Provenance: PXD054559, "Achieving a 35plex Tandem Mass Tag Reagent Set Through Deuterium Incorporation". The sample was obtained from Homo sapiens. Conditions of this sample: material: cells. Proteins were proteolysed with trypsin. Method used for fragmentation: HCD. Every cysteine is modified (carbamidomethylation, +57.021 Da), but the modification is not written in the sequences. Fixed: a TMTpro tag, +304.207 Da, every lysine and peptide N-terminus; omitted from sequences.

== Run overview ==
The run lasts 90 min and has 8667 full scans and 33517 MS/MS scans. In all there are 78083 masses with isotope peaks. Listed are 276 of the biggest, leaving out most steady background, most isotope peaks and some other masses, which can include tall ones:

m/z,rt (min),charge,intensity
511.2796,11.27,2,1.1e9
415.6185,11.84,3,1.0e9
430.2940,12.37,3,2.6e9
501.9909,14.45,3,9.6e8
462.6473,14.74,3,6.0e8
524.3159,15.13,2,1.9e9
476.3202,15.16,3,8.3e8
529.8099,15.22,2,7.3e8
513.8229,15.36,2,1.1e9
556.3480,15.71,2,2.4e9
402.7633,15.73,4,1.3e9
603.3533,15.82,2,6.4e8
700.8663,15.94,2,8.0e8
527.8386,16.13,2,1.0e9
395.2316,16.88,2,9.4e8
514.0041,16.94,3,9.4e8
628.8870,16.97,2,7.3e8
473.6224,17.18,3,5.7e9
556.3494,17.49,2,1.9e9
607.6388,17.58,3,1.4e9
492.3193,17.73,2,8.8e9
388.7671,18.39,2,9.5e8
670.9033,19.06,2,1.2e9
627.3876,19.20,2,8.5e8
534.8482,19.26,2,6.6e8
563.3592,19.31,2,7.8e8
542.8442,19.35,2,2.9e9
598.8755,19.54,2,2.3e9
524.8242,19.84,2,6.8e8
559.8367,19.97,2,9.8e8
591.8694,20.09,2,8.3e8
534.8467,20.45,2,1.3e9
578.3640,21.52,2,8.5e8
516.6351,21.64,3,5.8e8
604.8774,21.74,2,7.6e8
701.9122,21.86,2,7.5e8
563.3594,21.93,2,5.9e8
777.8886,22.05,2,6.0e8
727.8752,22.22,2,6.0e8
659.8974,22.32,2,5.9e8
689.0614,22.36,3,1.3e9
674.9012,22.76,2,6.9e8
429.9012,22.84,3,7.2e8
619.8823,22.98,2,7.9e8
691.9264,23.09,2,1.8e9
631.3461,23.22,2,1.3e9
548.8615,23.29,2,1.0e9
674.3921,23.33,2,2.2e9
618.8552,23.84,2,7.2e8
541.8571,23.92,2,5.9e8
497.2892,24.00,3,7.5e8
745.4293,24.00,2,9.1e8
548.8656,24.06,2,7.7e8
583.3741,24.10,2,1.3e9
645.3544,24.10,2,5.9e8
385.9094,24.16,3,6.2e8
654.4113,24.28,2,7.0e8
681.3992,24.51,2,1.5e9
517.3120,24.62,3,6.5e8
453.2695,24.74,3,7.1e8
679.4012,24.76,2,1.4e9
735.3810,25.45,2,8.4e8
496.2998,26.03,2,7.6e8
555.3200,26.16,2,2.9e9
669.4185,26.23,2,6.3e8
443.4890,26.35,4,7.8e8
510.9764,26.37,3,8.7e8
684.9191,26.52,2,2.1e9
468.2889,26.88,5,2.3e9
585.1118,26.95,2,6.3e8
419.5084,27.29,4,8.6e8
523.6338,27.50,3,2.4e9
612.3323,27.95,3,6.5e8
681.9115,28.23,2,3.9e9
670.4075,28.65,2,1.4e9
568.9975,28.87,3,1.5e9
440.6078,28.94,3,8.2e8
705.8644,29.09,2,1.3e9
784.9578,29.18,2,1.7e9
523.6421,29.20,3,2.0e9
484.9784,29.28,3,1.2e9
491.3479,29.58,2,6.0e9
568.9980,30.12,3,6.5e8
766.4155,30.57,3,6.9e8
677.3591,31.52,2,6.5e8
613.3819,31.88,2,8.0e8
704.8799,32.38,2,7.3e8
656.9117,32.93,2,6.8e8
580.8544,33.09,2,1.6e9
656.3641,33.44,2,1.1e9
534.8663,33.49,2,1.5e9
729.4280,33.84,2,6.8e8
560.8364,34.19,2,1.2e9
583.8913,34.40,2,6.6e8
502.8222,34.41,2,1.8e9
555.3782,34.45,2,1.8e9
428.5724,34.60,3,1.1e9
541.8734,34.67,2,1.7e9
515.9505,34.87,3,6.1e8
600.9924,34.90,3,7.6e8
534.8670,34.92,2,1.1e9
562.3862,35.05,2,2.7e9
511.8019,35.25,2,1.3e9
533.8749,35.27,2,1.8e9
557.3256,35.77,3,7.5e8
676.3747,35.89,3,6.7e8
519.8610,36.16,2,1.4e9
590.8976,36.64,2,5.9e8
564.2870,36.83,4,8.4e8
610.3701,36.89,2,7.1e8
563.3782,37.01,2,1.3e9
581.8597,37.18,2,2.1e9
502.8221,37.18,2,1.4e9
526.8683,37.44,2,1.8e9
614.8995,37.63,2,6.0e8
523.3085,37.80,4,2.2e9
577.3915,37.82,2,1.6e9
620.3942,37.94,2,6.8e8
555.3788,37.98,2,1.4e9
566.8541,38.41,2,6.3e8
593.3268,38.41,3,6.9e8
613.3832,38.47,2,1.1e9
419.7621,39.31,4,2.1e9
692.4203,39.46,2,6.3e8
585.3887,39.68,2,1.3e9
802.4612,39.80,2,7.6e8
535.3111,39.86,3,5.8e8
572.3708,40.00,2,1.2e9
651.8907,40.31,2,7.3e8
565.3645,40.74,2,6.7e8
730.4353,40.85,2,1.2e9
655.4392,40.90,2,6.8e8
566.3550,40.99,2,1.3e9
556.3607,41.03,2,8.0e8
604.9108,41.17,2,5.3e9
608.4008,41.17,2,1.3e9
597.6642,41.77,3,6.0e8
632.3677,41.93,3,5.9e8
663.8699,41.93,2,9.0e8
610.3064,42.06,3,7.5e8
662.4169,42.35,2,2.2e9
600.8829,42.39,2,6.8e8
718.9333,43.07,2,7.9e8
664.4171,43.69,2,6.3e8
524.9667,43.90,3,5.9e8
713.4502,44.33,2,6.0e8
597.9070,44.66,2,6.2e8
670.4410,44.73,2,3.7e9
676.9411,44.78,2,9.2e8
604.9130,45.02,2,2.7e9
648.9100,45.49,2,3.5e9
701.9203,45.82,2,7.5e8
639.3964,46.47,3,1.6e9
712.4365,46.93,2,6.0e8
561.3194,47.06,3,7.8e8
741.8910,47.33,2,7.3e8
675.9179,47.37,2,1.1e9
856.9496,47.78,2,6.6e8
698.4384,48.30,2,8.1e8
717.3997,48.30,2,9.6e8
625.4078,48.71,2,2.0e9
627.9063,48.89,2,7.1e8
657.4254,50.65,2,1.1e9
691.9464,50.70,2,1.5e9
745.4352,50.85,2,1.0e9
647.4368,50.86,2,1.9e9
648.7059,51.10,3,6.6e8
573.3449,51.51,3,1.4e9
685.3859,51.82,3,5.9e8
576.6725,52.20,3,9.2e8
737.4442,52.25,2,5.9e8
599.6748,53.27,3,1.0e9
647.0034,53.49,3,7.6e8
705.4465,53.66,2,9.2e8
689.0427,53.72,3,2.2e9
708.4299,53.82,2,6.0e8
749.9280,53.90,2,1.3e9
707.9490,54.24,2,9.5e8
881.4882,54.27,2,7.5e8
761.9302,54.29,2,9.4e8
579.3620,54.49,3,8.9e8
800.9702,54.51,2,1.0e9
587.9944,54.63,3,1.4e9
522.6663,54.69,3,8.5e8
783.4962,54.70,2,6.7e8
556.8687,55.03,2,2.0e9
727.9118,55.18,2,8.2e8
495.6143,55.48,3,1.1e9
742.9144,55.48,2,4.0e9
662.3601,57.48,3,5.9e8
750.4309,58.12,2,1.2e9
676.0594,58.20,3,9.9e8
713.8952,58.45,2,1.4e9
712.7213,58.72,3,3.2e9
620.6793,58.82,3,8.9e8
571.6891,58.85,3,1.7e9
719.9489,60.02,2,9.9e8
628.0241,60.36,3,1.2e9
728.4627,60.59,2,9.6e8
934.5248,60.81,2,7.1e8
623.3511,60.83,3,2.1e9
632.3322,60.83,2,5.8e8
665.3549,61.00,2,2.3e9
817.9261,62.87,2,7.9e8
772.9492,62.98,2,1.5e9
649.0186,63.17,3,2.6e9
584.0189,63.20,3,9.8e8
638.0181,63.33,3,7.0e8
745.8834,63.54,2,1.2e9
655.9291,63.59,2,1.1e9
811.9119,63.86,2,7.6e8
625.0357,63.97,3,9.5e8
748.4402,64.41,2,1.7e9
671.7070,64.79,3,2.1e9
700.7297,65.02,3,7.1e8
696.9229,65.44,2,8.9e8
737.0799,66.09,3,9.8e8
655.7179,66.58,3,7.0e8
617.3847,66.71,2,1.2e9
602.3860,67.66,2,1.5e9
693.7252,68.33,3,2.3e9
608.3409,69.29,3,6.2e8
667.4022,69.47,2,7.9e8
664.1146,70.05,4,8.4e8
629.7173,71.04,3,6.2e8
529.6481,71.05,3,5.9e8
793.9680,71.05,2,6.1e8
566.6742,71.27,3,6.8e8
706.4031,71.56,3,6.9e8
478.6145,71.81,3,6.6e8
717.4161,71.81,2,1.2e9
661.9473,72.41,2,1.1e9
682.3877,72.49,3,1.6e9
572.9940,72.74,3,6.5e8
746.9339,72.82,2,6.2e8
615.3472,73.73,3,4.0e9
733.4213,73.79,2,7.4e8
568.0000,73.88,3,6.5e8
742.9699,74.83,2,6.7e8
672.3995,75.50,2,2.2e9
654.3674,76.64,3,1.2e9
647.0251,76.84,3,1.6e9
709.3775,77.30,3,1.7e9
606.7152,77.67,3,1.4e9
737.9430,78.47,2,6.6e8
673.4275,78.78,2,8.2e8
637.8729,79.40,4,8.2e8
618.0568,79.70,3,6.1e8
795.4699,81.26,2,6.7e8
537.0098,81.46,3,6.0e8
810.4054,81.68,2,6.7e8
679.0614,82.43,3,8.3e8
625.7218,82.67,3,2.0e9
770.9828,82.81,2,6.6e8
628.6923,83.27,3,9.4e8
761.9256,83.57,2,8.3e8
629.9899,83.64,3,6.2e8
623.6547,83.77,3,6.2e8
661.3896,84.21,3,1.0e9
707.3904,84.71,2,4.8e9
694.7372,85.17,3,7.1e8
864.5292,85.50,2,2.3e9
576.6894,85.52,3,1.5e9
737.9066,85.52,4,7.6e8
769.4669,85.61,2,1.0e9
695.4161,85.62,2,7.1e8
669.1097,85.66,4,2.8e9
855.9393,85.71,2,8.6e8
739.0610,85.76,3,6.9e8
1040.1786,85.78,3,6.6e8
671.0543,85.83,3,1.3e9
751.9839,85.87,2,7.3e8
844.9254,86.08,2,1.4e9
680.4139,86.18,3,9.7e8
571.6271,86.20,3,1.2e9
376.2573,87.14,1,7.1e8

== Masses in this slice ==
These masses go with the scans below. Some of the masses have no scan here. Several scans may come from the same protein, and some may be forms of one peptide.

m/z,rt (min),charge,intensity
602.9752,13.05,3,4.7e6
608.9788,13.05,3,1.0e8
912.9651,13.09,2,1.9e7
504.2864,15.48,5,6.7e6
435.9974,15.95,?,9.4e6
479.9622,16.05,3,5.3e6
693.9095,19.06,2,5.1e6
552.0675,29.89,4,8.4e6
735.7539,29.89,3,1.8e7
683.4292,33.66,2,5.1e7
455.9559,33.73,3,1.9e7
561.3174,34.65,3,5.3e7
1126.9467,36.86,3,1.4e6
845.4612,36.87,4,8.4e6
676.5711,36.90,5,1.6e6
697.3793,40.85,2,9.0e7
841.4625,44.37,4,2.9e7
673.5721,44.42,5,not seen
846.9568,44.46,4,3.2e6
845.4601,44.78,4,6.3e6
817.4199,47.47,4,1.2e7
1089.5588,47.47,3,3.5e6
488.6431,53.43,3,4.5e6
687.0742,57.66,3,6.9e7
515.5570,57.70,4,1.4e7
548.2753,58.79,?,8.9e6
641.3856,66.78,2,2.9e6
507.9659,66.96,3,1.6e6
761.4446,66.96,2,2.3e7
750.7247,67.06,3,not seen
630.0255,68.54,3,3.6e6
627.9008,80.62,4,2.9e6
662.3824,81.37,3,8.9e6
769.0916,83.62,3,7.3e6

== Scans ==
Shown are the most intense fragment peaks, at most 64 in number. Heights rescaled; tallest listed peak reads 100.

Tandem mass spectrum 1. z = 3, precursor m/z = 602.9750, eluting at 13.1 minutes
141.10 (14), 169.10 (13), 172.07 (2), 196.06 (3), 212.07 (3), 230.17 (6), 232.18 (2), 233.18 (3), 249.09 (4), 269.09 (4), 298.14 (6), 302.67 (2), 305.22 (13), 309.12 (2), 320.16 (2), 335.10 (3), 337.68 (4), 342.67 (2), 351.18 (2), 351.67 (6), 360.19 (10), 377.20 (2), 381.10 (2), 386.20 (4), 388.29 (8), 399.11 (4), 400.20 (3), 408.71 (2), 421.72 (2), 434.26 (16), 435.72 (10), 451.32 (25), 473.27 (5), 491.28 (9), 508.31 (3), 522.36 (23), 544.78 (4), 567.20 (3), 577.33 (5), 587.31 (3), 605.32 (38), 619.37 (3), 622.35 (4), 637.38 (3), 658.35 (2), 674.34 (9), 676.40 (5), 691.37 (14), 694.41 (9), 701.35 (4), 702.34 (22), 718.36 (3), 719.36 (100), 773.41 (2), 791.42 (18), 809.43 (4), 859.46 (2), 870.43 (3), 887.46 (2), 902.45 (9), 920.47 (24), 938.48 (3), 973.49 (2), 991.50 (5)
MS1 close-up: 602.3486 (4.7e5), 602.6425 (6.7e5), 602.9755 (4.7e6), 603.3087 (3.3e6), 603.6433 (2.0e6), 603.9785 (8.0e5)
Top candidate: EGNNPAEN[-17.0265]GDAK, 0.75
Source protein: Non-histone chromosomal protein HMG-17 (HMGN2, P05204), if the peptide is right
Assignments:
b4: 719.36
b3: 605.32
y1: 451.32
y6: 920.47
y2: 522.36
b4-NH3: 702.34
y5: 791.42
b1: 434.26
internal-PA-CO: 141.10
a4: 691.37
internal-PA: 169.10
intact tag: 305.22
y4: 694.41
y6-H2O: 902.45
b2: 491.28
internal-PAE: 298.14
y7: 991.50
y4-H2O: 676.40
a3: 577.33
b2-H2O: 473.27
y8++: 544.78
b4-H2O: 701.35
internal-EN[-17.0265]GD: 399.11
y3-H2O: 619.37
internal-PAEN[-17.0265]GD: 567.20
y3: 637.38
b6-NH3: 870.43
b3-H2O: 587.31
b6: 887.46
y7-H2O: 973.49
y5-H2O: 773.41
internal-GN: 172.07
a6: 859.46

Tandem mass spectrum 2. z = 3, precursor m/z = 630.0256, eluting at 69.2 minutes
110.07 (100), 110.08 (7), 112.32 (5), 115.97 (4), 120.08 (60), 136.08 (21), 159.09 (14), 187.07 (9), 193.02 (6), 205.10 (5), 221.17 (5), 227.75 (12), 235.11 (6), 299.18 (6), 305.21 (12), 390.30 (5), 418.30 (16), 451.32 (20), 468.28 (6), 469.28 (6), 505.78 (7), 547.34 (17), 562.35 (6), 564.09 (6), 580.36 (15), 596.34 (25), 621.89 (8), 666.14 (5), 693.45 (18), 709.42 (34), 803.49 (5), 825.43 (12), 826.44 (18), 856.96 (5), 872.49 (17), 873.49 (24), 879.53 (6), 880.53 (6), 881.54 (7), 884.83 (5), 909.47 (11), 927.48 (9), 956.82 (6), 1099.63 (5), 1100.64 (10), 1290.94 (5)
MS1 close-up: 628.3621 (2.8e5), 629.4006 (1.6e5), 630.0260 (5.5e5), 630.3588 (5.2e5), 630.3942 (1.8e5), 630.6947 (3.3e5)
Top candidate: YQLYHWLEK, 0.99
Source protein: DmX-like protein 1 (DMXL1, Q9Y485)
Assignments:
Imm-H: 110.07
b3: 709.42
b2: 596.34
Imm-Y: 136.08
y1: 451.32
y3: 693.45
b4: 872.49
y2: 580.36
Imm-W: 159.09
intact tag: 305.21
y4 iso2: 881.54
y4 iso1: 880.53
y2-H2O: 562.35
y4: 879.53
b1: 468.28

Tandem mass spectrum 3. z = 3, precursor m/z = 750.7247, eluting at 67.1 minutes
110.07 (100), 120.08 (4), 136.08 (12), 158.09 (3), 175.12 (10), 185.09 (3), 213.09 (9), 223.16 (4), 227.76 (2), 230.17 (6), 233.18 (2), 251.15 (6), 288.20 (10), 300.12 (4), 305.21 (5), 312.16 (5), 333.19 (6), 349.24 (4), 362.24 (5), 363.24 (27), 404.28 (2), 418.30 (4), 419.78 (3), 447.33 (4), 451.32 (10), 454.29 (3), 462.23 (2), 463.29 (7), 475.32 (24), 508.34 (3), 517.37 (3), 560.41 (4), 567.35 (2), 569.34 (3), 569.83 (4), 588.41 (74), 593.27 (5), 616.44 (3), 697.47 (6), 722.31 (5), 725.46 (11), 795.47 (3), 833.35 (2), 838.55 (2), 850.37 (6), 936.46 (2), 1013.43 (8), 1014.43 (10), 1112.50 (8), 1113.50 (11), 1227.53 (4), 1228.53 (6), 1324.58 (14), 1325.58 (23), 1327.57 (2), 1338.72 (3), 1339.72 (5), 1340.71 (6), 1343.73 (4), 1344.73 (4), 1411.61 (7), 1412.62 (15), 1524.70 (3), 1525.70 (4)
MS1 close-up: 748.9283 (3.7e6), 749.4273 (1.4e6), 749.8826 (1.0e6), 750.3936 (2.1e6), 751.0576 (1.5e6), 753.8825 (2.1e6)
Top candidate: GILHLSPDVYQEMEASR at M+1, 0.99
Source protein: Double-stranded RNA-binding protein Staufen homolog 2 (STAU2, Q9NUL3)
Assignments:
Imm-H: 110.07
b3: 588.41
b4++: 363.24
b2: 475.32
y11 iso1: 1325.58
y12 iso1: 1412.62
y11: 1324.58
Imm-Y: 136.08
b4: 725.46
y9 iso1: 1113.50
y1: 175.12
y8 iso1: 1014.43
internal-PD: 213.09
y9: 1112.50
y8: 1013.43
y12: 1411.61
b6++: 463.29
a4: 697.47
internal-LH: 251.15
y3: 333.19
y7: 850.37
y10 iso1: 1228.53
intact tag: 305.21
y5: 593.27
b1: 362.24
internal-PDV: 312.16
y6: 722.31
y13 iso1: 1525.70
y10: 1227.53
a3: 560.41
internal-SPD: 300.12
internal-LH-CO: 223.16
a2: 447.33
b8++ iso1: 569.83
y13: 1524.70
b6-H2O++: 454.29
b5++: 419.78
internal-SP: 185.09
y1-NH3: 158.09
b8++: 569.34
b5: 838.55
y7-NH3: 833.35
y4: 462.23

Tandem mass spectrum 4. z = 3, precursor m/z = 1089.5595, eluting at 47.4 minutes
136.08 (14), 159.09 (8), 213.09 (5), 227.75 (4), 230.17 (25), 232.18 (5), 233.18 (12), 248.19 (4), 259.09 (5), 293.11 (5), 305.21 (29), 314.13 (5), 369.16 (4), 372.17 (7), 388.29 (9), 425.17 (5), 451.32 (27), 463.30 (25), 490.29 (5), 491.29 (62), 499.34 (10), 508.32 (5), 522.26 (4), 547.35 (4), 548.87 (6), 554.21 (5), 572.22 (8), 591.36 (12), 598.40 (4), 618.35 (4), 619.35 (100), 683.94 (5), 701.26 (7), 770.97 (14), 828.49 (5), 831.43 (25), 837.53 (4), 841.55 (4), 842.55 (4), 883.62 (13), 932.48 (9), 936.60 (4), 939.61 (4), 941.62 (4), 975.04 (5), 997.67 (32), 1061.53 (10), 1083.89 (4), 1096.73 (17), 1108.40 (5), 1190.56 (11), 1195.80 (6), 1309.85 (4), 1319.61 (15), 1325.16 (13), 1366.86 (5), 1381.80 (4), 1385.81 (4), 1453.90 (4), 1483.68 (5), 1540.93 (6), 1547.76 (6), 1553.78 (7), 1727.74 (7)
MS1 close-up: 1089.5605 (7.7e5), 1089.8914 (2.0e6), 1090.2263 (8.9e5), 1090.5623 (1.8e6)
Top candidate: WQPDTEEEYEDSSGNVVNKK, 0.99
Source protein: Splicing factor 3A subunit 3 (SF3A3, Q12874)
Assignments:
b2: 619.35
b1: 491.29
y3: 997.67
intact tag: 305.21
y1: 451.32
a1: 463.30
b4: 831.43
y4: 1096.73
b8: 1319.61
Imm-Y: 136.08
y9++: 770.97
y2: 883.62
a2: 591.36
b7: 1190.56
b6: 1061.53
y3++: 499.34
b5: 932.48
internal-PDTEE: 572.22
Imm-W: 159.09
internal-PDTEEE: 701.26
y5: 1195.80
y4++: 548.87
y9: 1540.93
y7: 1366.86
y7++: 683.94
y10++: 828.49
internal-PDT: 314.13
internal-PD: 213.09
internal-EE: 259.09
internal-EY: 293.11
y5++: 598.40
y8: 1453.90
internal-NK: 547.35
p-NH3+++: 1083.89
y6: 1309.85

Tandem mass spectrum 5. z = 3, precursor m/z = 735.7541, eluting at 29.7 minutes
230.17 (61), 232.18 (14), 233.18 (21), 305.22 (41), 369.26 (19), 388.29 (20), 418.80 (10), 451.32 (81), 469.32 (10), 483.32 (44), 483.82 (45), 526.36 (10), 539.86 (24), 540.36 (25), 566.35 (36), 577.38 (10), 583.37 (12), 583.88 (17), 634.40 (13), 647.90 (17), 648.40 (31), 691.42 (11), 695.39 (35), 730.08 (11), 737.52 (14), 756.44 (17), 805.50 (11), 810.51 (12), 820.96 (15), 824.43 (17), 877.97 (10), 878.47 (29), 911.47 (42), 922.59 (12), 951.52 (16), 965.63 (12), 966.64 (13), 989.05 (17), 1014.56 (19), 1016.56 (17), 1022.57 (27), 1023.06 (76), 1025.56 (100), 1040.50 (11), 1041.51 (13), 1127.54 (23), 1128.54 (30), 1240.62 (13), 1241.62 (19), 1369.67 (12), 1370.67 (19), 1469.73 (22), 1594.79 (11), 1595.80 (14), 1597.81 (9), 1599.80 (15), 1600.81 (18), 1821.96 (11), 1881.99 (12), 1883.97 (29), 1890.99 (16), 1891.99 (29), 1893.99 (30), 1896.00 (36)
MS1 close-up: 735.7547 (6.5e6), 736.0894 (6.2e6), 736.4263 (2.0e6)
Top candidate: KVELSESEEDK, 0.99
Source protein: Serine/arginine repetitive matrix protein 1 (SRRM1, Q8IYB3)
Assignments:
y1: 451.32
b3++ iso1: 483.82
b3++: 483.32
y5: 911.47
intact tag: 305.22
y2: 566.35
y3: 695.39
y7 iso1: 1128.54
b4++ iso1: 540.36
b4++: 539.86
y7: 1127.54
y9 iso1: 1370.67
y8 iso1: 1241.62
b1++: 369.26
b6++: 647.90
b5++ iso1: 583.88
y4: 824.43
b1: 737.52
y8: 1240.62
b3 iso1: 966.64
b5++: 583.37
b3: 965.63
y9: 1369.67
b7++: 691.42
p-NH3+++: 730.08
b2++: 418.80
b10++: 877.97

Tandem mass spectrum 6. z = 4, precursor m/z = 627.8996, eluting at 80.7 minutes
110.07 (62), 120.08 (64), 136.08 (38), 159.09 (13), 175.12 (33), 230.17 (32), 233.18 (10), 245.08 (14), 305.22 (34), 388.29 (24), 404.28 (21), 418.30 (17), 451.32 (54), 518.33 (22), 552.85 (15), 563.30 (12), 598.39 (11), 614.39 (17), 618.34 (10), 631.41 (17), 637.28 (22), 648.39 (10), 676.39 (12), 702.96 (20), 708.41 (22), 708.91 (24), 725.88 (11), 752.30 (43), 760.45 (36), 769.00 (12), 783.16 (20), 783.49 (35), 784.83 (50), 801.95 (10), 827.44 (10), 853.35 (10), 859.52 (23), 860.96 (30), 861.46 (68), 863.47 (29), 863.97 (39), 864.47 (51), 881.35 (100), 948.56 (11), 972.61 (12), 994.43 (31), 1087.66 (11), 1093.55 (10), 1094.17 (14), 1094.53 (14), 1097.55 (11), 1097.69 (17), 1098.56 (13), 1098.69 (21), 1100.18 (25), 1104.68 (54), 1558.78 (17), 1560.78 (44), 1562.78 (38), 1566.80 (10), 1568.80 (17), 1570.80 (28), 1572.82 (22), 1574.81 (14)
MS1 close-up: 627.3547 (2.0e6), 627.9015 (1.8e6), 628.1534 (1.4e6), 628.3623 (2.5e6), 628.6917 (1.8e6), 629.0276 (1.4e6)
Top candidate: VNLEVIKPWITKR, 0.99
Source protein: Serine/arginine repetitive matrix protein 1 (SRRM1, Q8IYB3)
Assignments:
y6: 1104.68
b4: 760.45
intact tag: 305.22
y1: 175.12
b5: 859.52
b2: 518.33
b1: 404.28
b7++: 702.96
b3: 631.41
b3-NH3: 614.39
y6++: 552.85
Imm-W: 159.09
y7++: 769.00
b6: 972.61
y6-NH3: 1087.66

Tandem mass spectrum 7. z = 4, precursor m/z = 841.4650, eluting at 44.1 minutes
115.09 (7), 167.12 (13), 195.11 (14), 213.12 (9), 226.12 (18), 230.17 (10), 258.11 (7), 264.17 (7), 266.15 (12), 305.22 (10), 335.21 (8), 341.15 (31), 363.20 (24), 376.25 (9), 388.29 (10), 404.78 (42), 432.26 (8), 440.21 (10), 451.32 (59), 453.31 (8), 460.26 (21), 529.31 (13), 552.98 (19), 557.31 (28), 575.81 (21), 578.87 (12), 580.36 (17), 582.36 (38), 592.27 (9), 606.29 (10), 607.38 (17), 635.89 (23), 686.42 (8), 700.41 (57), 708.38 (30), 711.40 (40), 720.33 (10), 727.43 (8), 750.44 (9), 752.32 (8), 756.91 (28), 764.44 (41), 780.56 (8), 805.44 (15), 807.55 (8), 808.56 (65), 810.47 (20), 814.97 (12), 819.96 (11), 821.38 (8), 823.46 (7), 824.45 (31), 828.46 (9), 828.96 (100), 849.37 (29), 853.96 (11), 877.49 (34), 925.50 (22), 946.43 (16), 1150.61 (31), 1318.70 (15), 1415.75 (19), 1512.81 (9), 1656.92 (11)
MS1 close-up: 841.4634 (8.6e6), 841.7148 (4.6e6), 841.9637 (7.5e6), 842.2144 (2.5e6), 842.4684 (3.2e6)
Top candidate: AKPPPGGGEQEPPPPPAPQDVEMK, 0.99
Source protein: 26S proteasome non-ATPase regulatory subunit 3 (PSMD3, O43242)
Assignments:
b11++: 828.96
b2: 808.56
y1: 451.32
b9++: 700.41
b2++: 404.78
b10++: 764.44
y3: 711.40
y2: 582.36
b12++: 877.49
y7: 1150.61
internal-PQD: 341.15
y10++: 708.38
y11++: 756.91
internal-PPPPPA: 557.31
internal-PPPA: 363.20
b8++: 635.89
y5: 925.50
internal-PPPPA: 460.26
y7++: 575.81
y4: 810.47
y10: 1415.75
internal-PQ: 226.12
b7++: 607.38
y12++: 805.44
y9: 1318.70
internal-PP: 195.11
internal-PP-CO: 167.12
b6++: 578.87
internal-PPA: 266.15
b11: 1656.92
b11-H2O++: 819.96
y13++: 853.96
intact tag: 305.22
internal-PPAPQD: 606.29
internal-PQDV: 440.21
y11: 1512.81
b1: 376.25
b3++: 453.31
a2: 780.56
internal-EQ: 258.11

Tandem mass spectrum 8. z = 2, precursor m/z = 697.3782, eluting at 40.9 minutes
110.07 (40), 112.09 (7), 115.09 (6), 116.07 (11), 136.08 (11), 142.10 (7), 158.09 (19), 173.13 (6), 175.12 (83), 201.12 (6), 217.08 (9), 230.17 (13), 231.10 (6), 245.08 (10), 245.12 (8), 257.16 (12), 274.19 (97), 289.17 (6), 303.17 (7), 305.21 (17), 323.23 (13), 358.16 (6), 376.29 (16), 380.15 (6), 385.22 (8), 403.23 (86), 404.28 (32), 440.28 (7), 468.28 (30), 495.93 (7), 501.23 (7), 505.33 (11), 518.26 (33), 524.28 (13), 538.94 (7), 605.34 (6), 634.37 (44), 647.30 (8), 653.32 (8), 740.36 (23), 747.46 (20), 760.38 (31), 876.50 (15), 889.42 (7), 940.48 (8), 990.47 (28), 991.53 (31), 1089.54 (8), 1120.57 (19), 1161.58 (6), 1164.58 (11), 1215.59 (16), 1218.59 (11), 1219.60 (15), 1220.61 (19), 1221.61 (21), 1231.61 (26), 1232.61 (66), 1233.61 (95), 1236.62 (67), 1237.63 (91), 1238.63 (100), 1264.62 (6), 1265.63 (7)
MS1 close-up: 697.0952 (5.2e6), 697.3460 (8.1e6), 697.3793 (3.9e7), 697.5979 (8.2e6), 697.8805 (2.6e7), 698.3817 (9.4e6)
Top candidate: VTELEDEVR, 0.99
Source protein: WD repeat-containing protein 18 (WDR18, Q9BV38)
Assignments:
y2: 274.19
y3: 403.23
y1: 175.12
b3: 634.37
y4: 518.26
b1: 404.28
b6: 991.53
y6: 760.38
y8: 990.47
b4: 747.46
b7: 1120.57
y1-NH3: 158.09
intact tag: 305.21
a1: 376.29
b5: 876.50
y2-NH3: 257.16
b2: 505.33
internal-ED: 245.08
internal-ED-CO: 217.08
y5: 647.30
y3-H2O: 385.22
y7: 889.42
Imm-R-NH3: 112.09
y4-NH3: 501.23
internal-LED: 358.16
internal-TE: 231.10

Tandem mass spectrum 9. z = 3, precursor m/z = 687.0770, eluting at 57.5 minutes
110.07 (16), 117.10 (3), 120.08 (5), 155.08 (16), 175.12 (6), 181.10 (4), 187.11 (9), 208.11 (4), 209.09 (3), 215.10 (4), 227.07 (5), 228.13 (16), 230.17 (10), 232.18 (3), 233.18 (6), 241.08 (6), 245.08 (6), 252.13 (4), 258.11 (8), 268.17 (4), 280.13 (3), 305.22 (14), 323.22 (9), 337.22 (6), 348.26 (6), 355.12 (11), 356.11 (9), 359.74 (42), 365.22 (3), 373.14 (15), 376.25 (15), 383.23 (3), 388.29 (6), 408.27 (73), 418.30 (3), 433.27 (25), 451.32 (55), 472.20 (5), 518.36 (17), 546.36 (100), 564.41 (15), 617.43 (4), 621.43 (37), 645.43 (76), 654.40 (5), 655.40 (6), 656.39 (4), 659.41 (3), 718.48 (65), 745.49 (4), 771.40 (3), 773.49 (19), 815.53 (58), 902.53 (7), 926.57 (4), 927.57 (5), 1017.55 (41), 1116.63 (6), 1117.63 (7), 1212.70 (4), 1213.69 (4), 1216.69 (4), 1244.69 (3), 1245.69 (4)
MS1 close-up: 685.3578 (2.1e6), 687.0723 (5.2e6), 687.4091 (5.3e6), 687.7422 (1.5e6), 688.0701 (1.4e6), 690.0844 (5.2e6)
Top candidate: AGIVQEDVQPPGLK, 0.99
Source protein: Small integral membrane protein 20 (SMIM20, Q8N5G0)
Assignments:
b3: 546.36
b4: 645.43
y5++: 408.27
y4: 718.48
y5: 815.53
y1: 451.32
y4++: 359.74
b7: 1017.55
y3: 621.43
b2: 433.27
b5: 773.49
a3: 518.36
internal-VQ: 228.13
internal-PG: 155.08
internal-QED: 373.14
y2: 564.41
b1: 376.25
intact tag: 305.22
internal-QED-H2O: 355.12
internal-DV-CO: 187.11
internal-QE: 258.11
b8 iso1: 1117.63
b6: 902.53
b8: 1116.63
internal-ED: 245.08
a1: 348.26
internal-VQED: 472.20
y6-NH3 iso1: 927.57
internal-ED-H2O: 227.07
internal-PPG: 252.13
a9: 1216.69
y6-NH3: 926.57
a4: 617.43
a5: 745.49
b9 iso1: 1245.69
internal-PGL: 268.17
internal-DV: 215.10
internal-PPGL: 365.22
b9: 1244.69

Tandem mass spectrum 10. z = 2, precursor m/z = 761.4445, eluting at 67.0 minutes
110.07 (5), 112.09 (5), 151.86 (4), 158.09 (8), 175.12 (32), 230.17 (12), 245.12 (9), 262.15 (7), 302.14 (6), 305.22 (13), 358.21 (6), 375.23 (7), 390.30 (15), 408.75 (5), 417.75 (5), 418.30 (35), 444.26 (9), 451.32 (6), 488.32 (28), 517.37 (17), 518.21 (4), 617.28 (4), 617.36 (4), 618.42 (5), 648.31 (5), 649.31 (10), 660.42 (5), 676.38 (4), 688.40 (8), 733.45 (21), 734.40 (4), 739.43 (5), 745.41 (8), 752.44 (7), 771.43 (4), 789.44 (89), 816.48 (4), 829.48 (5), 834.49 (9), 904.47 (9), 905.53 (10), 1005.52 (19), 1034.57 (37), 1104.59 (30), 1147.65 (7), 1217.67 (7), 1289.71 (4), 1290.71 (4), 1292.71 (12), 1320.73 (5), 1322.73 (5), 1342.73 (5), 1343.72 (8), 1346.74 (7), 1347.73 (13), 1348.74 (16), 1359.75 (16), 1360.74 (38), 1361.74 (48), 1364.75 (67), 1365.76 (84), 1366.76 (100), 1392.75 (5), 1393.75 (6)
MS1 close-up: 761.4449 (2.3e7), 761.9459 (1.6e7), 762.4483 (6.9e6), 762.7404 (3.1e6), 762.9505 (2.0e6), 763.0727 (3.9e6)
Top candidate: LVTDTAEILSR, 0.99
Source protein: Zinc fingers and homeoboxes protein 2 (ZHX2, Q9Y6X8)
Assignments:
y7: 789.44
b7: 1034.57
b1: 418.30
y1: 175.12
y10: 1104.59
y4: 488.32
b4: 733.45
y9: 1005.52
b2: 517.37
a1: 390.30
intact tag: 305.22
b6: 905.53
y8: 904.47
b5: 834.49
y2-NH3: 245.12
y6: 688.40
y1-NH3: 158.09
b8: 1147.65
y2: 262.15
p-H2O++: 752.44
y3: 375.23
y3-NH3: 358.21
internal-TAE: 302.14
b3: 618.42
Imm-R-NH3: 112.09
y5: 617.36
y7-H2O: 771.43
b5-H2O: 816.48

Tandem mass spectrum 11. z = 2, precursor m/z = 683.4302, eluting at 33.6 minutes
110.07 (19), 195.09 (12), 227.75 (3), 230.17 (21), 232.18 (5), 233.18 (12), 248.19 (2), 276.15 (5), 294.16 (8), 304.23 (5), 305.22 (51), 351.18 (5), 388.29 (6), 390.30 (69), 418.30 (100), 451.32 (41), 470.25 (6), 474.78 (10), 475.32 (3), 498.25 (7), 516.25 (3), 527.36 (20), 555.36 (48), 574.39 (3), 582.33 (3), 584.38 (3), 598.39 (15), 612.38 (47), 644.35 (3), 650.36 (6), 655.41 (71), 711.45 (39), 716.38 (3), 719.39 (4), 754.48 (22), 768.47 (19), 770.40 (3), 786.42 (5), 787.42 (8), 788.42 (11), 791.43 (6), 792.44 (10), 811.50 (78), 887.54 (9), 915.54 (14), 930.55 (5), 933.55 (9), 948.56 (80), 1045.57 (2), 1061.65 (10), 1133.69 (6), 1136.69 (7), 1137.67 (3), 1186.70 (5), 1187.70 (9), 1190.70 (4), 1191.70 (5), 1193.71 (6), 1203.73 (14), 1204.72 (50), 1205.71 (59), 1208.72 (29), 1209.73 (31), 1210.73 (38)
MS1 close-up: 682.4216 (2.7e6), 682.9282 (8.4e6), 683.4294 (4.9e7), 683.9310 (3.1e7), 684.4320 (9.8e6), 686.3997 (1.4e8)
Top candidate: IHGVGFK, 0.99
Source protein: Large ribosomal subunit protein eL31 (RPL31, P62899)
Assignments:
b1: 418.30
y6: 948.56
y5: 811.50
y3: 655.41
a1: 390.30
intact tag: 305.22
b2: 555.36
b3: 612.38
y1: 451.32
b4: 711.45
y4: 754.48
a2: 527.36
Imm-H: 110.07
b5: 768.47
y2: 598.39
b6: 915.54
internal-HG: 195.09
y6++: 474.78
a6: 887.54
internal-HGV: 294.16
internal-HGVG: 351.18
a3: 584.38

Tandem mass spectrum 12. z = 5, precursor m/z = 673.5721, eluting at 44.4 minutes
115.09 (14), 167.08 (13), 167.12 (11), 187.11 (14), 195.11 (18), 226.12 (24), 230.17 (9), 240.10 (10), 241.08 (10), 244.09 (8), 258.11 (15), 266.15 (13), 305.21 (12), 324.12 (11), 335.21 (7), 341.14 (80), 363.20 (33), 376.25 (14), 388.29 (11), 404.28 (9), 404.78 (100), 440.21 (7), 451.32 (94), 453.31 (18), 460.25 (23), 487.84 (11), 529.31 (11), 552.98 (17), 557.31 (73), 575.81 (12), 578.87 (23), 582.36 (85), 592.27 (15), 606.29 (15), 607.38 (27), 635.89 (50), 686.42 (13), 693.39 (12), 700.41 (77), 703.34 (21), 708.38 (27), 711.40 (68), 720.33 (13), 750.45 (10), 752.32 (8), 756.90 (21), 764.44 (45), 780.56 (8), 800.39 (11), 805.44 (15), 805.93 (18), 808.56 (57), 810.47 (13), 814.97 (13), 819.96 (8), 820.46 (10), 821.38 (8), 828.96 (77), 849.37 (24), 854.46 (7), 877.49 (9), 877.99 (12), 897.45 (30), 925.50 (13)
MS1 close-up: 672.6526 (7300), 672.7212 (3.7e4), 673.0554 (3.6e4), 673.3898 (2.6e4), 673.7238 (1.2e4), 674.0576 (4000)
Top candidate: AKPPPGGGEQEPPPPPAPQDVEMK at M+1, 0.99
Source protein: 26S proteasome non-ATPase regulatory subunit 3 (PSMD3, O43242)
Assignments:
b2++: 404.78
y1: 451.32
y2: 582.36
internal-PQD: 341.14
b9++: 700.41
b11++: 828.96
internal-PPPPPA: 557.31
y3: 711.40
b2: 808.56
b8++: 635.89
b10++: 764.44
internal-PPPA: 363.20
b7++: 607.38
y10++: 708.38
internal-PQ: 226.12
b6++: 578.87
internal-PPPPA: 460.25
y11++: 756.90
y12++ iso1: 805.93
b3++: 453.31
internal-PP: 195.11
y12++: 805.44
internal-PPAPQD: 606.29
internal-EQ: 258.11
b1: 376.25
y4: 810.47
y5: 925.50
internal-PPA: 266.15
y3-H2O: 693.39
intact tag: 305.21
b12++ iso1: 877.99
y7++: 575.81
internal-PP-CO: 167.12
b11-NH3++: 820.46
internal-EQ-H2O: 240.10
b12++: 877.49
a2: 780.56
b11-H2O++: 819.96
internal-QD: 244.09
internal-PQDV: 440.21

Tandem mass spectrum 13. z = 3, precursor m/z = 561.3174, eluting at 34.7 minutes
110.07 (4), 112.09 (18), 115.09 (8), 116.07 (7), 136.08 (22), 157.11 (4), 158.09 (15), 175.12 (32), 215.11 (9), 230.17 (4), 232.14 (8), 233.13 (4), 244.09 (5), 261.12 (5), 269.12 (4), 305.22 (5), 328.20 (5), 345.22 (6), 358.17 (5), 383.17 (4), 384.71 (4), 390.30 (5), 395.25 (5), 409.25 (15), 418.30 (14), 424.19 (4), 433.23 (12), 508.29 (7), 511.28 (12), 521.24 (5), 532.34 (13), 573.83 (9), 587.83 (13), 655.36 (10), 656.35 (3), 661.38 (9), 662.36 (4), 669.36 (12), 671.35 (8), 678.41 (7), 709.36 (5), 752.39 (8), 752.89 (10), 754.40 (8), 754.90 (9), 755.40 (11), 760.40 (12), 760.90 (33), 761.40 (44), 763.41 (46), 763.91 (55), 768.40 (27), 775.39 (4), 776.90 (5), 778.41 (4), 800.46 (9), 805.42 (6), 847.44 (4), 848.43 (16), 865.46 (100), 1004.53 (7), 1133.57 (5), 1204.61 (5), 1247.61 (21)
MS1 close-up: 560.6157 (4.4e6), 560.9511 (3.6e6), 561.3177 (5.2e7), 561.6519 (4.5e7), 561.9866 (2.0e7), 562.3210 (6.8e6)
Top candidate: INERPPYYLGR, 0.99
Source protein: tRNA-dihydrouridine(47) synthase [NAD(P)(+)]-like (DUS3L, Q96G46)
Assignments:
y7: 865.46
y1: 175.12
y6: 768.40
Imm-Y: 136.08
y10-NH3: 1247.61
Imm-R-NH3: 112.09
y7-NH3: 848.43
b4++: 409.25
y1-NH3: 158.09
b1: 418.30
b7++: 587.83
b2: 532.34
b8++: 669.36
y8++: 511.28
y7++: 433.23
b4-NH3: 800.46
b3: 661.38
y2-NH3: 215.11
y5: 671.35
y2: 232.14
y8-NH3: 1004.53
y4: 508.29
y3: 345.22
intact tag: 305.22
a1: 390.30
internal-NE: 244.09
internal-PPYY: 521.24
y3-NH3: 328.20
y9-NH3: 1133.57
internal-PPY: 358.17
internal-PY: 261.12
internal-PYY: 424.19
internal-PY-CO: 233.13
y6++: 384.71
y1-H2O: 157.11

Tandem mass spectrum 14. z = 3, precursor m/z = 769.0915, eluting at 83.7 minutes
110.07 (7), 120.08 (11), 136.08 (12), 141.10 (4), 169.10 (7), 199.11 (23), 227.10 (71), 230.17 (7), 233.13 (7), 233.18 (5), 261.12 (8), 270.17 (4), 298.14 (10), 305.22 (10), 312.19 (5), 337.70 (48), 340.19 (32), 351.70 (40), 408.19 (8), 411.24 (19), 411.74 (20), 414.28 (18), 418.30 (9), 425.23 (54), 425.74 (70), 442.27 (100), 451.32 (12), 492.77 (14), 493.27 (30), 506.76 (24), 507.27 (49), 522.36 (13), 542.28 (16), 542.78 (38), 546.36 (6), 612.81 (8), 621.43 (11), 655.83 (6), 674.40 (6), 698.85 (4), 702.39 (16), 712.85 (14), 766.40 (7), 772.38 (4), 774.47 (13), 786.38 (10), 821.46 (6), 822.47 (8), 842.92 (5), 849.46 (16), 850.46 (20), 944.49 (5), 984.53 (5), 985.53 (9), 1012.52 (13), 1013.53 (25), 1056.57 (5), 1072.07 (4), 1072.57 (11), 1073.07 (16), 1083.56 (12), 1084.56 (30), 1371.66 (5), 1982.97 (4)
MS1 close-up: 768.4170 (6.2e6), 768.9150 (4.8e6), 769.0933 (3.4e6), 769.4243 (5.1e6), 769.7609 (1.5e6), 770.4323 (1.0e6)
Top candidate: LQLDSPEDAEFIVAK with a sodium ion in place of a proton (+21.982 Da) (unlocalised), 0.40
Source protein: 26S proteasome non-ATPase regulatory subunit 3 (PSMD3, O43242), if the peptide is right
Assignments:
b4: 774.47
y2: 522.36
y1: 451.32
Imm-F: 120.08
y3: 621.43
intact tag: 305.22
b1: 418.30
y11++: 766.40
b2: 546.36
y14++: 944.49

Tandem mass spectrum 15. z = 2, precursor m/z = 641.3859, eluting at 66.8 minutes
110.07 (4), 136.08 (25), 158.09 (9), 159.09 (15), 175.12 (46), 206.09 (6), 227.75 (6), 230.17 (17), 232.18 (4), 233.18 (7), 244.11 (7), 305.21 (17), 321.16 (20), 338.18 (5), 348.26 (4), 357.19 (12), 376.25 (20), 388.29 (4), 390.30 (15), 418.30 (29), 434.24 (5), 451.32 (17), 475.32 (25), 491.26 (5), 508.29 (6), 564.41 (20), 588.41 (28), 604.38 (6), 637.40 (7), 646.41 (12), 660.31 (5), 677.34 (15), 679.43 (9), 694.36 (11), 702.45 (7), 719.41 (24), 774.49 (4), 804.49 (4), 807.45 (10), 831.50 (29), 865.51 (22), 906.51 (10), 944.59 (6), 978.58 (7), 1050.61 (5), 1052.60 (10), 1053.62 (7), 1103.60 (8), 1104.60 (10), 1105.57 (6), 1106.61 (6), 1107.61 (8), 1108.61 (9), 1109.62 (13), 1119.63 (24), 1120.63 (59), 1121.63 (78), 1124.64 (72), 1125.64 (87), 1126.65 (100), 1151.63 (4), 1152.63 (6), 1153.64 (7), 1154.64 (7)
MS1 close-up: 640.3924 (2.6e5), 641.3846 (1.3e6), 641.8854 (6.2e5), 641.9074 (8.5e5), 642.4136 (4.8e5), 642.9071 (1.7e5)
Top candidate: AVIWGLYR, 0.99
Source protein: DmX-like protein 1 (DMXL1, Q9Y485)
Assignments:
y1: 175.12
b5: 831.50
b3: 588.41
b2: 475.32
Imm-Y: 136.08
y2-NH3: 321.16
b1: 376.25
intact tag: 305.21
Imm-W: 159.09
y5-NH3: 677.34
internal-IWG: 357.19
y5: 694.36
y6: 807.45
y7: 906.51
y1-NH3: 158.09
y4: 508.29
b6: 944.59
y4-NH3: 491.26
y3-NH3: 434.24
y2: 338.18
b4: 774.49
a1: 348.26

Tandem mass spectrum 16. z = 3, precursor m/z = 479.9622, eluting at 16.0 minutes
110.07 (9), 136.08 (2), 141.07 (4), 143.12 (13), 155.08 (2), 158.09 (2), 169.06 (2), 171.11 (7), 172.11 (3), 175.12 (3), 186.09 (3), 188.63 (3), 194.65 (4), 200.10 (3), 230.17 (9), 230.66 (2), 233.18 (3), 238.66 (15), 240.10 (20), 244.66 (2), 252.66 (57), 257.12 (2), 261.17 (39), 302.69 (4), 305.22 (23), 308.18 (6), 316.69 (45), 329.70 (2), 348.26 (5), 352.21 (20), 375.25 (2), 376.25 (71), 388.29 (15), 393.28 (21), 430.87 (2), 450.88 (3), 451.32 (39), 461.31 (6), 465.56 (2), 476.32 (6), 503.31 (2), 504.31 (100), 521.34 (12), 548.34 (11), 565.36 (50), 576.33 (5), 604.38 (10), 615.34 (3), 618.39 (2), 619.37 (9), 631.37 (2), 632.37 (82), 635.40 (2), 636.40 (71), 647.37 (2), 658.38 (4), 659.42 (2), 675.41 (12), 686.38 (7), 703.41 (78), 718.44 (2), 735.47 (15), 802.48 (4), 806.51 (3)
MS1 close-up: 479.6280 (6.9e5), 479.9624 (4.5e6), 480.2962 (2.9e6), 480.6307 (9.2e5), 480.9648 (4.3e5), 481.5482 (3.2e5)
Top candidate: AQQAVANK, 0.99
Source protein: Double-stranded RNA-binding protein Staufen homolog 2 (STAU2, Q9NUL3)
Assignments:
b2: 504.31
b3: 632.37
b4: 703.41
b1: 376.25
y3: 636.40
y2: 565.36
y1: 451.32
intact tag: 305.22
y4: 735.47
internal-AV-CO: 143.12
a4: 675.41
y2-NH3: 548.34
a3: 604.38
y3-NH3: 619.37
b4-NH3: 686.38
internal-AV: 171.11
a2: 476.32
a1: 348.26
b5: 802.48
b3-NH3: 615.34
y5: 806.51
internal-AN: 186.09
internal-QA-CO: 172.11
internal-QA: 200.10
internal-AN-CO: 158.09
y3-H2O: 618.39
internal-QQ: 257.12
y4-NH3: 718.44

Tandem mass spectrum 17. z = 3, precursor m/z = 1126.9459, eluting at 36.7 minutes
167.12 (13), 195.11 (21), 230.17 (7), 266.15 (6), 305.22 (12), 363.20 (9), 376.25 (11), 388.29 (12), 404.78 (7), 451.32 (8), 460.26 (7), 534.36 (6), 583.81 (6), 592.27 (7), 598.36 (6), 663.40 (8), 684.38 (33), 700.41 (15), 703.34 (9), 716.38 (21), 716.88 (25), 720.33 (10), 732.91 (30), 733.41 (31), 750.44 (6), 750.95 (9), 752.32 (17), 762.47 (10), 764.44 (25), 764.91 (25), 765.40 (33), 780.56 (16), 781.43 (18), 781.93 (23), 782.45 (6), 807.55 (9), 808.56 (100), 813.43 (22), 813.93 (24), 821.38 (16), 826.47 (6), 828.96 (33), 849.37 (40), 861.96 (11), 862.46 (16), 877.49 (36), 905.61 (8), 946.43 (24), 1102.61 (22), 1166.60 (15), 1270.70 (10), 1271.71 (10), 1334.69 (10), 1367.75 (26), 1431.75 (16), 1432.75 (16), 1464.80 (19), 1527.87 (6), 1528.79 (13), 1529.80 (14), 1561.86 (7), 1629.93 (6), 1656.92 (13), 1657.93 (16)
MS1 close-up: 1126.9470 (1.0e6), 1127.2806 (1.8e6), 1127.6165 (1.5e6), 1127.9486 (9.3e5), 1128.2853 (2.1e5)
Against scan 7, the neutral mass is about 15.98 Da heavier. The peaks in common include scan 7's b2, b2++, b9++, b10++, b11, b11++, b12++ and y1. Shifted by that mass, divided by the ion's charge: scan 7's y2 to 598.36, y4 to 826.47, y7 to 1166.60, y7++ to 583.81, y9 to 1334.69.
Top candidate: AKPPPGGGEQEPPPPPAPQDVEM[+15.9949]K, 0.99
Source protein: 26S proteasome non-ATPase regulatory subunit 3 (PSMD3, O43242)
Assignments:
b2: 808.56
b12++: 877.49
y10-CH4SO++: 684.38
b11++: 828.96
y11-CH4SO++ iso1: 733.41
y11-CH4SO++: 732.91
y10-CH4SO: 1367.75
b10++: 764.44
y10++ iso1: 716.88
y11++: 764.91
y12++ iso1: 813.93
y12-CH4SO++ iso1: 781.93
y7-CH4SO: 1102.61
y12++: 813.43
y10++: 716.38
y11-CH4SO: 1464.80
y12-CH4SO++: 781.43
y10 iso1: 1432.75
a2: 780.56
b11 iso1: 1657.93
y13++ iso1: 862.46
y10: 1431.75
y7: 1166.60
b9++: 700.41
y11 iso1: 1529.80
y11: 1528.79
b11: 1656.92
intact tag: 305.22
y13++: 861.96
b1: 376.25
y9: 1334.69
y9-CH4SO iso1: 1271.71
y4-CH4SO: 762.47
y9-CH4SO: 1270.70
internal-PPPA: 363.20
b3: 905.61
y1: 451.32
y3-CH4SO: 663.40
internal-PPPPA: 460.26
b2++: 404.78
y12-CH4SO: 1561.86
y4: 826.47
y7++: 583.81
y2-CH4SO: 534.36
internal-PPA: 266.15
y2: 598.36
b10: 1527.87

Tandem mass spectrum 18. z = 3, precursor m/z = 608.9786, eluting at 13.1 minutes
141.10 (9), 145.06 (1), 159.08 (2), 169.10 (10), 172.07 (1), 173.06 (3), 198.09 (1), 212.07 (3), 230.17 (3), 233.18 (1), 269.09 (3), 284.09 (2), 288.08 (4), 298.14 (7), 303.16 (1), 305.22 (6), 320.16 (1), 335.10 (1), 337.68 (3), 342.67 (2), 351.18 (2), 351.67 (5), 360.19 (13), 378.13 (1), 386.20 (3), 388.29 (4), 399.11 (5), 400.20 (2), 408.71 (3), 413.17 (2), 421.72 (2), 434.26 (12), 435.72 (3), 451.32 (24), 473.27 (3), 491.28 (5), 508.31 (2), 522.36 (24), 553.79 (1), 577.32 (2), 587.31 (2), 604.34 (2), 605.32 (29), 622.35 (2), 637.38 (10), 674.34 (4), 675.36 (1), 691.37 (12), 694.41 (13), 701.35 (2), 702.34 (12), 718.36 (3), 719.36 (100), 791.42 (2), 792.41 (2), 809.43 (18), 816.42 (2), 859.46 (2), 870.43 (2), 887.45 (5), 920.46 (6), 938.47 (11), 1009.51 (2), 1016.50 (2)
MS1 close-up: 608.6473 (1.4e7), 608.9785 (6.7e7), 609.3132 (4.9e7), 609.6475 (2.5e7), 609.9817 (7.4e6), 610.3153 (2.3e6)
Top candidate: EGNNPAEN[+0.9840]GDAK, 0.99
Source protein: Non-histone chromosomal protein HMG-17 (HMGN2, P05204)
Assignments:
b4: 719.36
b3: 605.32
y2: 522.36
y1: 451.32
y5: 809.43
y4: 694.41
a4: 691.37
b1: 434.26
b4-NH3: 702.34
y6: 938.47
internal-PA: 169.10
y3: 637.38
internal-PA-CO: 141.10
internal-PAE: 298.14
y6-H2O: 920.46
intact tag: 305.22
b2: 491.28
b6: 887.45
internal-N[+0.9840]GD: 288.08
internal-N[+0.9840]G: 173.06
b2-H2O: 473.27
a3: 577.32
y5-H2O: 791.42
b5: 816.42
a6: 859.46
y5-NH3: 792.41
b4-H2O: 701.35
b6-NH3: 870.43
y7: 1009.51
b7: 1016.50
b3-H2O: 587.31
internal-PAEN[+0.9840]: 413.17
internal-N[+0.9840]G-CO: 145.06
internal-GN: 172.07
y8++: 553.79

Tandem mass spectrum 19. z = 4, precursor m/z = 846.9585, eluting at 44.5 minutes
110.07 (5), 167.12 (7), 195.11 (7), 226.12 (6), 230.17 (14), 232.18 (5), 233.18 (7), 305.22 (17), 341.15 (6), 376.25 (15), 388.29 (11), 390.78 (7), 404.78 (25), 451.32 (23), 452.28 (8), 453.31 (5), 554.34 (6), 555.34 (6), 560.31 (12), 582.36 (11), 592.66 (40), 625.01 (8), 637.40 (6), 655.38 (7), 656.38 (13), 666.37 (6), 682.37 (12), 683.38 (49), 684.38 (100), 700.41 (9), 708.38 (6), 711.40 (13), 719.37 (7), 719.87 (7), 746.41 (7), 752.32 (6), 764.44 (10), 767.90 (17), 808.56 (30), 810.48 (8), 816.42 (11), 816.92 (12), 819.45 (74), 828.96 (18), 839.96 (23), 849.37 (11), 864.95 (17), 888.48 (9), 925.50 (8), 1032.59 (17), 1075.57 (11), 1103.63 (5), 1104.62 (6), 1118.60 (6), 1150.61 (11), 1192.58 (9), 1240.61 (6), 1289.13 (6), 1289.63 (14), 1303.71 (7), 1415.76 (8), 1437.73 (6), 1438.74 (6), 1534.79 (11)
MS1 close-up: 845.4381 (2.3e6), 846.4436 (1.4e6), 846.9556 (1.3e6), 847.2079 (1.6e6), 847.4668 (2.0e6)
Top candidate: unidentified

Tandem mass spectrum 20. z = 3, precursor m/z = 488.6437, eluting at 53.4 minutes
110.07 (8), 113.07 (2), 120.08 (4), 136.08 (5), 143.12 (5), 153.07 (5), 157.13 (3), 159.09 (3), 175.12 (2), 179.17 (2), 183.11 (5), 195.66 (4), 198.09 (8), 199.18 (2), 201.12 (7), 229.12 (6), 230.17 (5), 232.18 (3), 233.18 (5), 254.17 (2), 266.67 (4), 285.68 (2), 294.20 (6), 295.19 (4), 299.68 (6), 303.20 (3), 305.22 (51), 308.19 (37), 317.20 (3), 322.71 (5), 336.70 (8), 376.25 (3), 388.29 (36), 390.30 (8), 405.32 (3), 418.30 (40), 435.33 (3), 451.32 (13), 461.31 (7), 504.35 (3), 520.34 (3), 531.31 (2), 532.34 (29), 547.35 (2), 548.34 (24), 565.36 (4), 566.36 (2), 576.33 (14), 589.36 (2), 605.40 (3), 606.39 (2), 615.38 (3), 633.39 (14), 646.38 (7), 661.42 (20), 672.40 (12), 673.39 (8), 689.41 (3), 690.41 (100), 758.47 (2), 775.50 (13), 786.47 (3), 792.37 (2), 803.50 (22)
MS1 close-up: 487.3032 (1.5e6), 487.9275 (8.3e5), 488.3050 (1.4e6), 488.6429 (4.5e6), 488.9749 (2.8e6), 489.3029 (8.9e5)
Top candidate: LNTGILN[-17.0265]K, 0.75
Source protein: DNA topoisomerase 1 (TOP1, P11387), if the peptide is right
Assignments:
b4: 690.41
intact tag: 305.22
b1: 418.30
b2: 532.34
y2: 548.34
b5: 803.50
y3: 661.42
b3: 633.39
a5: 775.50
y1: 451.32
b4-H2O: 672.40
b4-NH3: 673.39
a1: 390.30
a3: 605.40
b5-NH3: 786.47
b3-H2O: 615.38
a2: 504.35
y2-NH3: 531.31

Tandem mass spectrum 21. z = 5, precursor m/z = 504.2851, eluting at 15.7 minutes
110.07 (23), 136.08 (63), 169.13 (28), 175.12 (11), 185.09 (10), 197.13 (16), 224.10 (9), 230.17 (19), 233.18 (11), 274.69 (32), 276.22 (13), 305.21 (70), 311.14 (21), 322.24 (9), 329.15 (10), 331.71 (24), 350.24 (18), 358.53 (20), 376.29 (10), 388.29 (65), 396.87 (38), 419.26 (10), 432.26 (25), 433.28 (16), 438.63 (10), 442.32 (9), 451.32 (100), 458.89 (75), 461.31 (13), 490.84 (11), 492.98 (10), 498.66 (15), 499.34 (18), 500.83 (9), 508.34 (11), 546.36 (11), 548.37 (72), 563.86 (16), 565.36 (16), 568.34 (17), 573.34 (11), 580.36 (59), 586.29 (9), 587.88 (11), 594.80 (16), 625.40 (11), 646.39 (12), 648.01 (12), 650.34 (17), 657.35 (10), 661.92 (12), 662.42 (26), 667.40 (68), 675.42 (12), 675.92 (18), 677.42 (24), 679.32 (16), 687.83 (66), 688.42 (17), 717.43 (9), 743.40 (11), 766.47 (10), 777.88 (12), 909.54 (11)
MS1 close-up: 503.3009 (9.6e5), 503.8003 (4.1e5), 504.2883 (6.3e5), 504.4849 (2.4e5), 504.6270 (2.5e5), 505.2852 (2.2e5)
Top candidate: RPRDEDDADYKPK, 0.98
Source protein: DNA topoisomerase 1 (TOP1, P11387)
Assignments:
y1: 451.32
b9+++: 458.89
y2: 548.37
intact tag: 305.21
b9++: 687.83
Imm-Y: 136.08
b7+++: 396.87
y2++: 274.69
b6+++: 358.53
b9-NH3++: 679.32
y4-NH3++: 563.86
b7++: 594.80
y3++: 490.84
b11+++: 657.35
b7-NH3++: 586.29

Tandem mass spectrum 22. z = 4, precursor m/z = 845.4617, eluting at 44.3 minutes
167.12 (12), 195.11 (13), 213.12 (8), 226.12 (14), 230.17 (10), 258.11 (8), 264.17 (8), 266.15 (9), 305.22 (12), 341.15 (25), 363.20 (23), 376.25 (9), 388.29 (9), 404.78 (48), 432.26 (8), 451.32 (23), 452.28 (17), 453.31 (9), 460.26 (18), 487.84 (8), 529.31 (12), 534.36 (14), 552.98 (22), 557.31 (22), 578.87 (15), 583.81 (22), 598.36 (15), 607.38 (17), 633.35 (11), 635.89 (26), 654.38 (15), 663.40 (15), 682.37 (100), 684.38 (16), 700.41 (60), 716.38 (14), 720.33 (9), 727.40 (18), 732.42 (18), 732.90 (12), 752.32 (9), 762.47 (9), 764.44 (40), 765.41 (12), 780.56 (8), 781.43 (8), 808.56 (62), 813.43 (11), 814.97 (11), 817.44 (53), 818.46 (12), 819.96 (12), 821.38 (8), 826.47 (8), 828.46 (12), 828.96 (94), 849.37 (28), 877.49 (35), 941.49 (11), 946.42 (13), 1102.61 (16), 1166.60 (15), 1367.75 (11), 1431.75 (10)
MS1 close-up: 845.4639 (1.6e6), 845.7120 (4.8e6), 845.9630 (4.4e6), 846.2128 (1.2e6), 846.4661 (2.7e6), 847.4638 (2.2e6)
The same neutral mass as scan 17, at another charge, but 8 min later. The peaks in common include scan 17's y1, y2, y4, y7, y7++, y10, y10++ and y12++.
Top candidate: AKPPPGGGEQEPPPPPAPQDVEM[+15.9949]K, 0.99
Source protein: 26S proteasome non-ATPase regulatory subunit 3 (PSMD3, O43242)
Assignments:
b11++: 828.96
b2: 808.56
b9++: 700.41
b2++: 404.78
b10++: 764.44
b12++: 877.49
b8++: 635.89
internal-PQD: 341.15
internal-PPPA: 363.20
y1: 451.32
internal-PPPPPA: 557.31
y7++: 583.81
y3: 727.40
internal-PPPPA: 460.26
b7++: 607.38
y7-CH4SO: 1102.61
y10-CH4SO++: 684.38
y2: 598.36
y3-CH4SO: 663.40
b6++: 578.87
y7: 1166.60
y10++: 716.38
internal-PQ: 226.12
y2-CH4SO: 534.36
internal-PP: 195.11
intact tag: 305.22
internal-PP-CO: 167.12
b11-H2O++: 819.96
y10-CH4SO: 1367.75
y5: 941.49
y12++: 813.43
y10: 1431.75
b1: 376.25
internal-PPA: 266.15
y4-CH4SO: 762.47
b3++: 453.31
y4: 826.47
y12-CH4SO++: 781.43
a2: 780.56
internal-EQ: 258.11

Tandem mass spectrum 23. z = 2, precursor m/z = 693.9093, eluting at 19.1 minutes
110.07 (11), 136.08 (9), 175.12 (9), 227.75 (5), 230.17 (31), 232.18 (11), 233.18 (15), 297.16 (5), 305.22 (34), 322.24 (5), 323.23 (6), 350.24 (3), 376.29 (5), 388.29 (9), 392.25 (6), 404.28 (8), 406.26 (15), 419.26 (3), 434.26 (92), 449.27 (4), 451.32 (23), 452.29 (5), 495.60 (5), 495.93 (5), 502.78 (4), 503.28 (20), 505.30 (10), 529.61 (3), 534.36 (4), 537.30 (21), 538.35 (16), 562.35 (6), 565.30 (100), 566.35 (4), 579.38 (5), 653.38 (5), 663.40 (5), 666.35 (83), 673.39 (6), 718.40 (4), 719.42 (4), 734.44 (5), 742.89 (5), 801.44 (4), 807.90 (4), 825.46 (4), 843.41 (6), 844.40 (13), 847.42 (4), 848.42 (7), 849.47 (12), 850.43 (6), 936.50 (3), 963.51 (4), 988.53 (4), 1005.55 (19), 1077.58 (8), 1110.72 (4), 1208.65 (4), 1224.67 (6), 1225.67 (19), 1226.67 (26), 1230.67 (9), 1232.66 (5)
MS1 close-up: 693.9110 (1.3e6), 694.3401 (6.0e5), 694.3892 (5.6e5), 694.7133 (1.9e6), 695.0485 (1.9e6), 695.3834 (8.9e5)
Top candidate: SGLTADSK, 0.90
Source protein: Bone morphogenetic protein 1 (BMP1, P13497)
Assignments:
intact tag: 305.22
y1: 451.32
y2: 538.35
b6: 849.47
b3: 562.35
b1: 392.25
y3: 653.38
b5: 734.44
b4: 663.40
y5: 825.46
b2: 449.27
a3: 534.36
b7: 936.50

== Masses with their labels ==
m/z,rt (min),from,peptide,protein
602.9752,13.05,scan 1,EGNNPAEN[-17.0265]GDAK (uncertain),"HMGN2, if the peptide is right"
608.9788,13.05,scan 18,EGNNPAEN[+0.9840]GDAK,HMGN2
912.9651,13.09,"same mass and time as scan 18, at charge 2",EGNNPAEN[+0.9840]GDAK,HMGN2
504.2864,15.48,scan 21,RPRDEDDADYKPK,TOP1
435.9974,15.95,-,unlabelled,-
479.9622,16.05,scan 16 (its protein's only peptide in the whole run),AQQAVANK,STAU2 (rests on one peptide)
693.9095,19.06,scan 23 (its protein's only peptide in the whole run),SGLTADSK,BMP1 (rests on one peptide)
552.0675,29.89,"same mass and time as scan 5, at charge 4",KVELSESEEDK,SRRM1
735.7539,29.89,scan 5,KVELSESEEDK,SRRM1
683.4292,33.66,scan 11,IHGVGFK,RPL31
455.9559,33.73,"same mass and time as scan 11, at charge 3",IHGVGFK,RPL31
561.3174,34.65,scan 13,INERPPYYLGR,DUS3L
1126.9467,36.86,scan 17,AKPPPGGGEQEPPPPPAPQDVEM[+15.9949]K,PSMD3
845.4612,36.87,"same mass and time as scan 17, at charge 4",AKPPPGGGEQEPPPPPAPQDVEM[+15.9949]K,PSMD3
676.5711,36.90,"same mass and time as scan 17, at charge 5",AKPPPGGGEQEPPPPPAPQDVEM[+15.9949]K,PSMD3
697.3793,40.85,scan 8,VTELEDEVR,WDR18
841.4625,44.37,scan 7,AKPPPGGGEQEPPPPPAPQDVEMK,PSMD3
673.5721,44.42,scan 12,AKPPPGGGEQEPPPPPAPQDVEMK at M+1,PSMD3
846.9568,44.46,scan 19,unlabelled,-
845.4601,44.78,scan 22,AKPPPGGGEQEPPPPPAPQDVEM[+15.9949]K,PSMD3
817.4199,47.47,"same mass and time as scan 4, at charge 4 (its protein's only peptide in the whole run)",WQPDTEEEYEDSSGNVVNKK,SF3A3 (rests on one peptide)
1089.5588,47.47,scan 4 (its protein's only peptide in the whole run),WQPDTEEEYEDSSGNVVNKK,SF3A3 (rests on one peptide)
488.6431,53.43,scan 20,LNTGILN[-17.0265]K (uncertain),"TOP1, if the peptide is right"
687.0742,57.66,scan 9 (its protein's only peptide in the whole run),AGIVQEDVQPPGLK,SMIM20 (rests on one peptide)
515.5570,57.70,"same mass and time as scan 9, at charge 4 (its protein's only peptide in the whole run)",AGIVQEDVQPPGLK,SMIM20 (rests on one peptide)
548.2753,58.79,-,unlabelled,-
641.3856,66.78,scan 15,AVIWGLYR,DMXL1
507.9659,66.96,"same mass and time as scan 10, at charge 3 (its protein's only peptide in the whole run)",LVTDTAEILSR,ZHX2 (rests on one peptide)
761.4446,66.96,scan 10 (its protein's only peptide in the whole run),LVTDTAEILSR,ZHX2 (rests on one peptide)
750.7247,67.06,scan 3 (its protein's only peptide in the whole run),GILHLSPDVYQEMEASR at M+1,STAU2 (rests on one peptide)
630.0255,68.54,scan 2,YQLYHWLEK,DMXL1
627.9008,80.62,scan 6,VNLEVIKPWITKR,SRRM1
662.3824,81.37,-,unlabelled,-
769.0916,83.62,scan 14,"LQLDSPEDAEFIVAK, carrying a sodium ion in place of a proton (+21.982 Da) at an undetermined site (only a guess)","PSMD3, if the peptide is right"

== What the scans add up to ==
- Scans 2 and 15: 2 peptides of DmX-like protein 1 (DMXL1, Q9Y485). These scans cover residues 1650-1657 and 2057-2065 of its 3027 residues.
- Scans 3 and 16: 2 peptides of Double-stranded RNA-binding protein Staufen homolog 2 (STAU2, Q9NUL3). These scans cover residues 61-68 and 411-427 of its 570 residues.
- Scans 5 and 6: 2 peptides of Serine/arginine repetitive matrix protein 1 (SRRM1, Q8IYB3). These scans cover residues 43-55 and 459-469 of its 904 residues.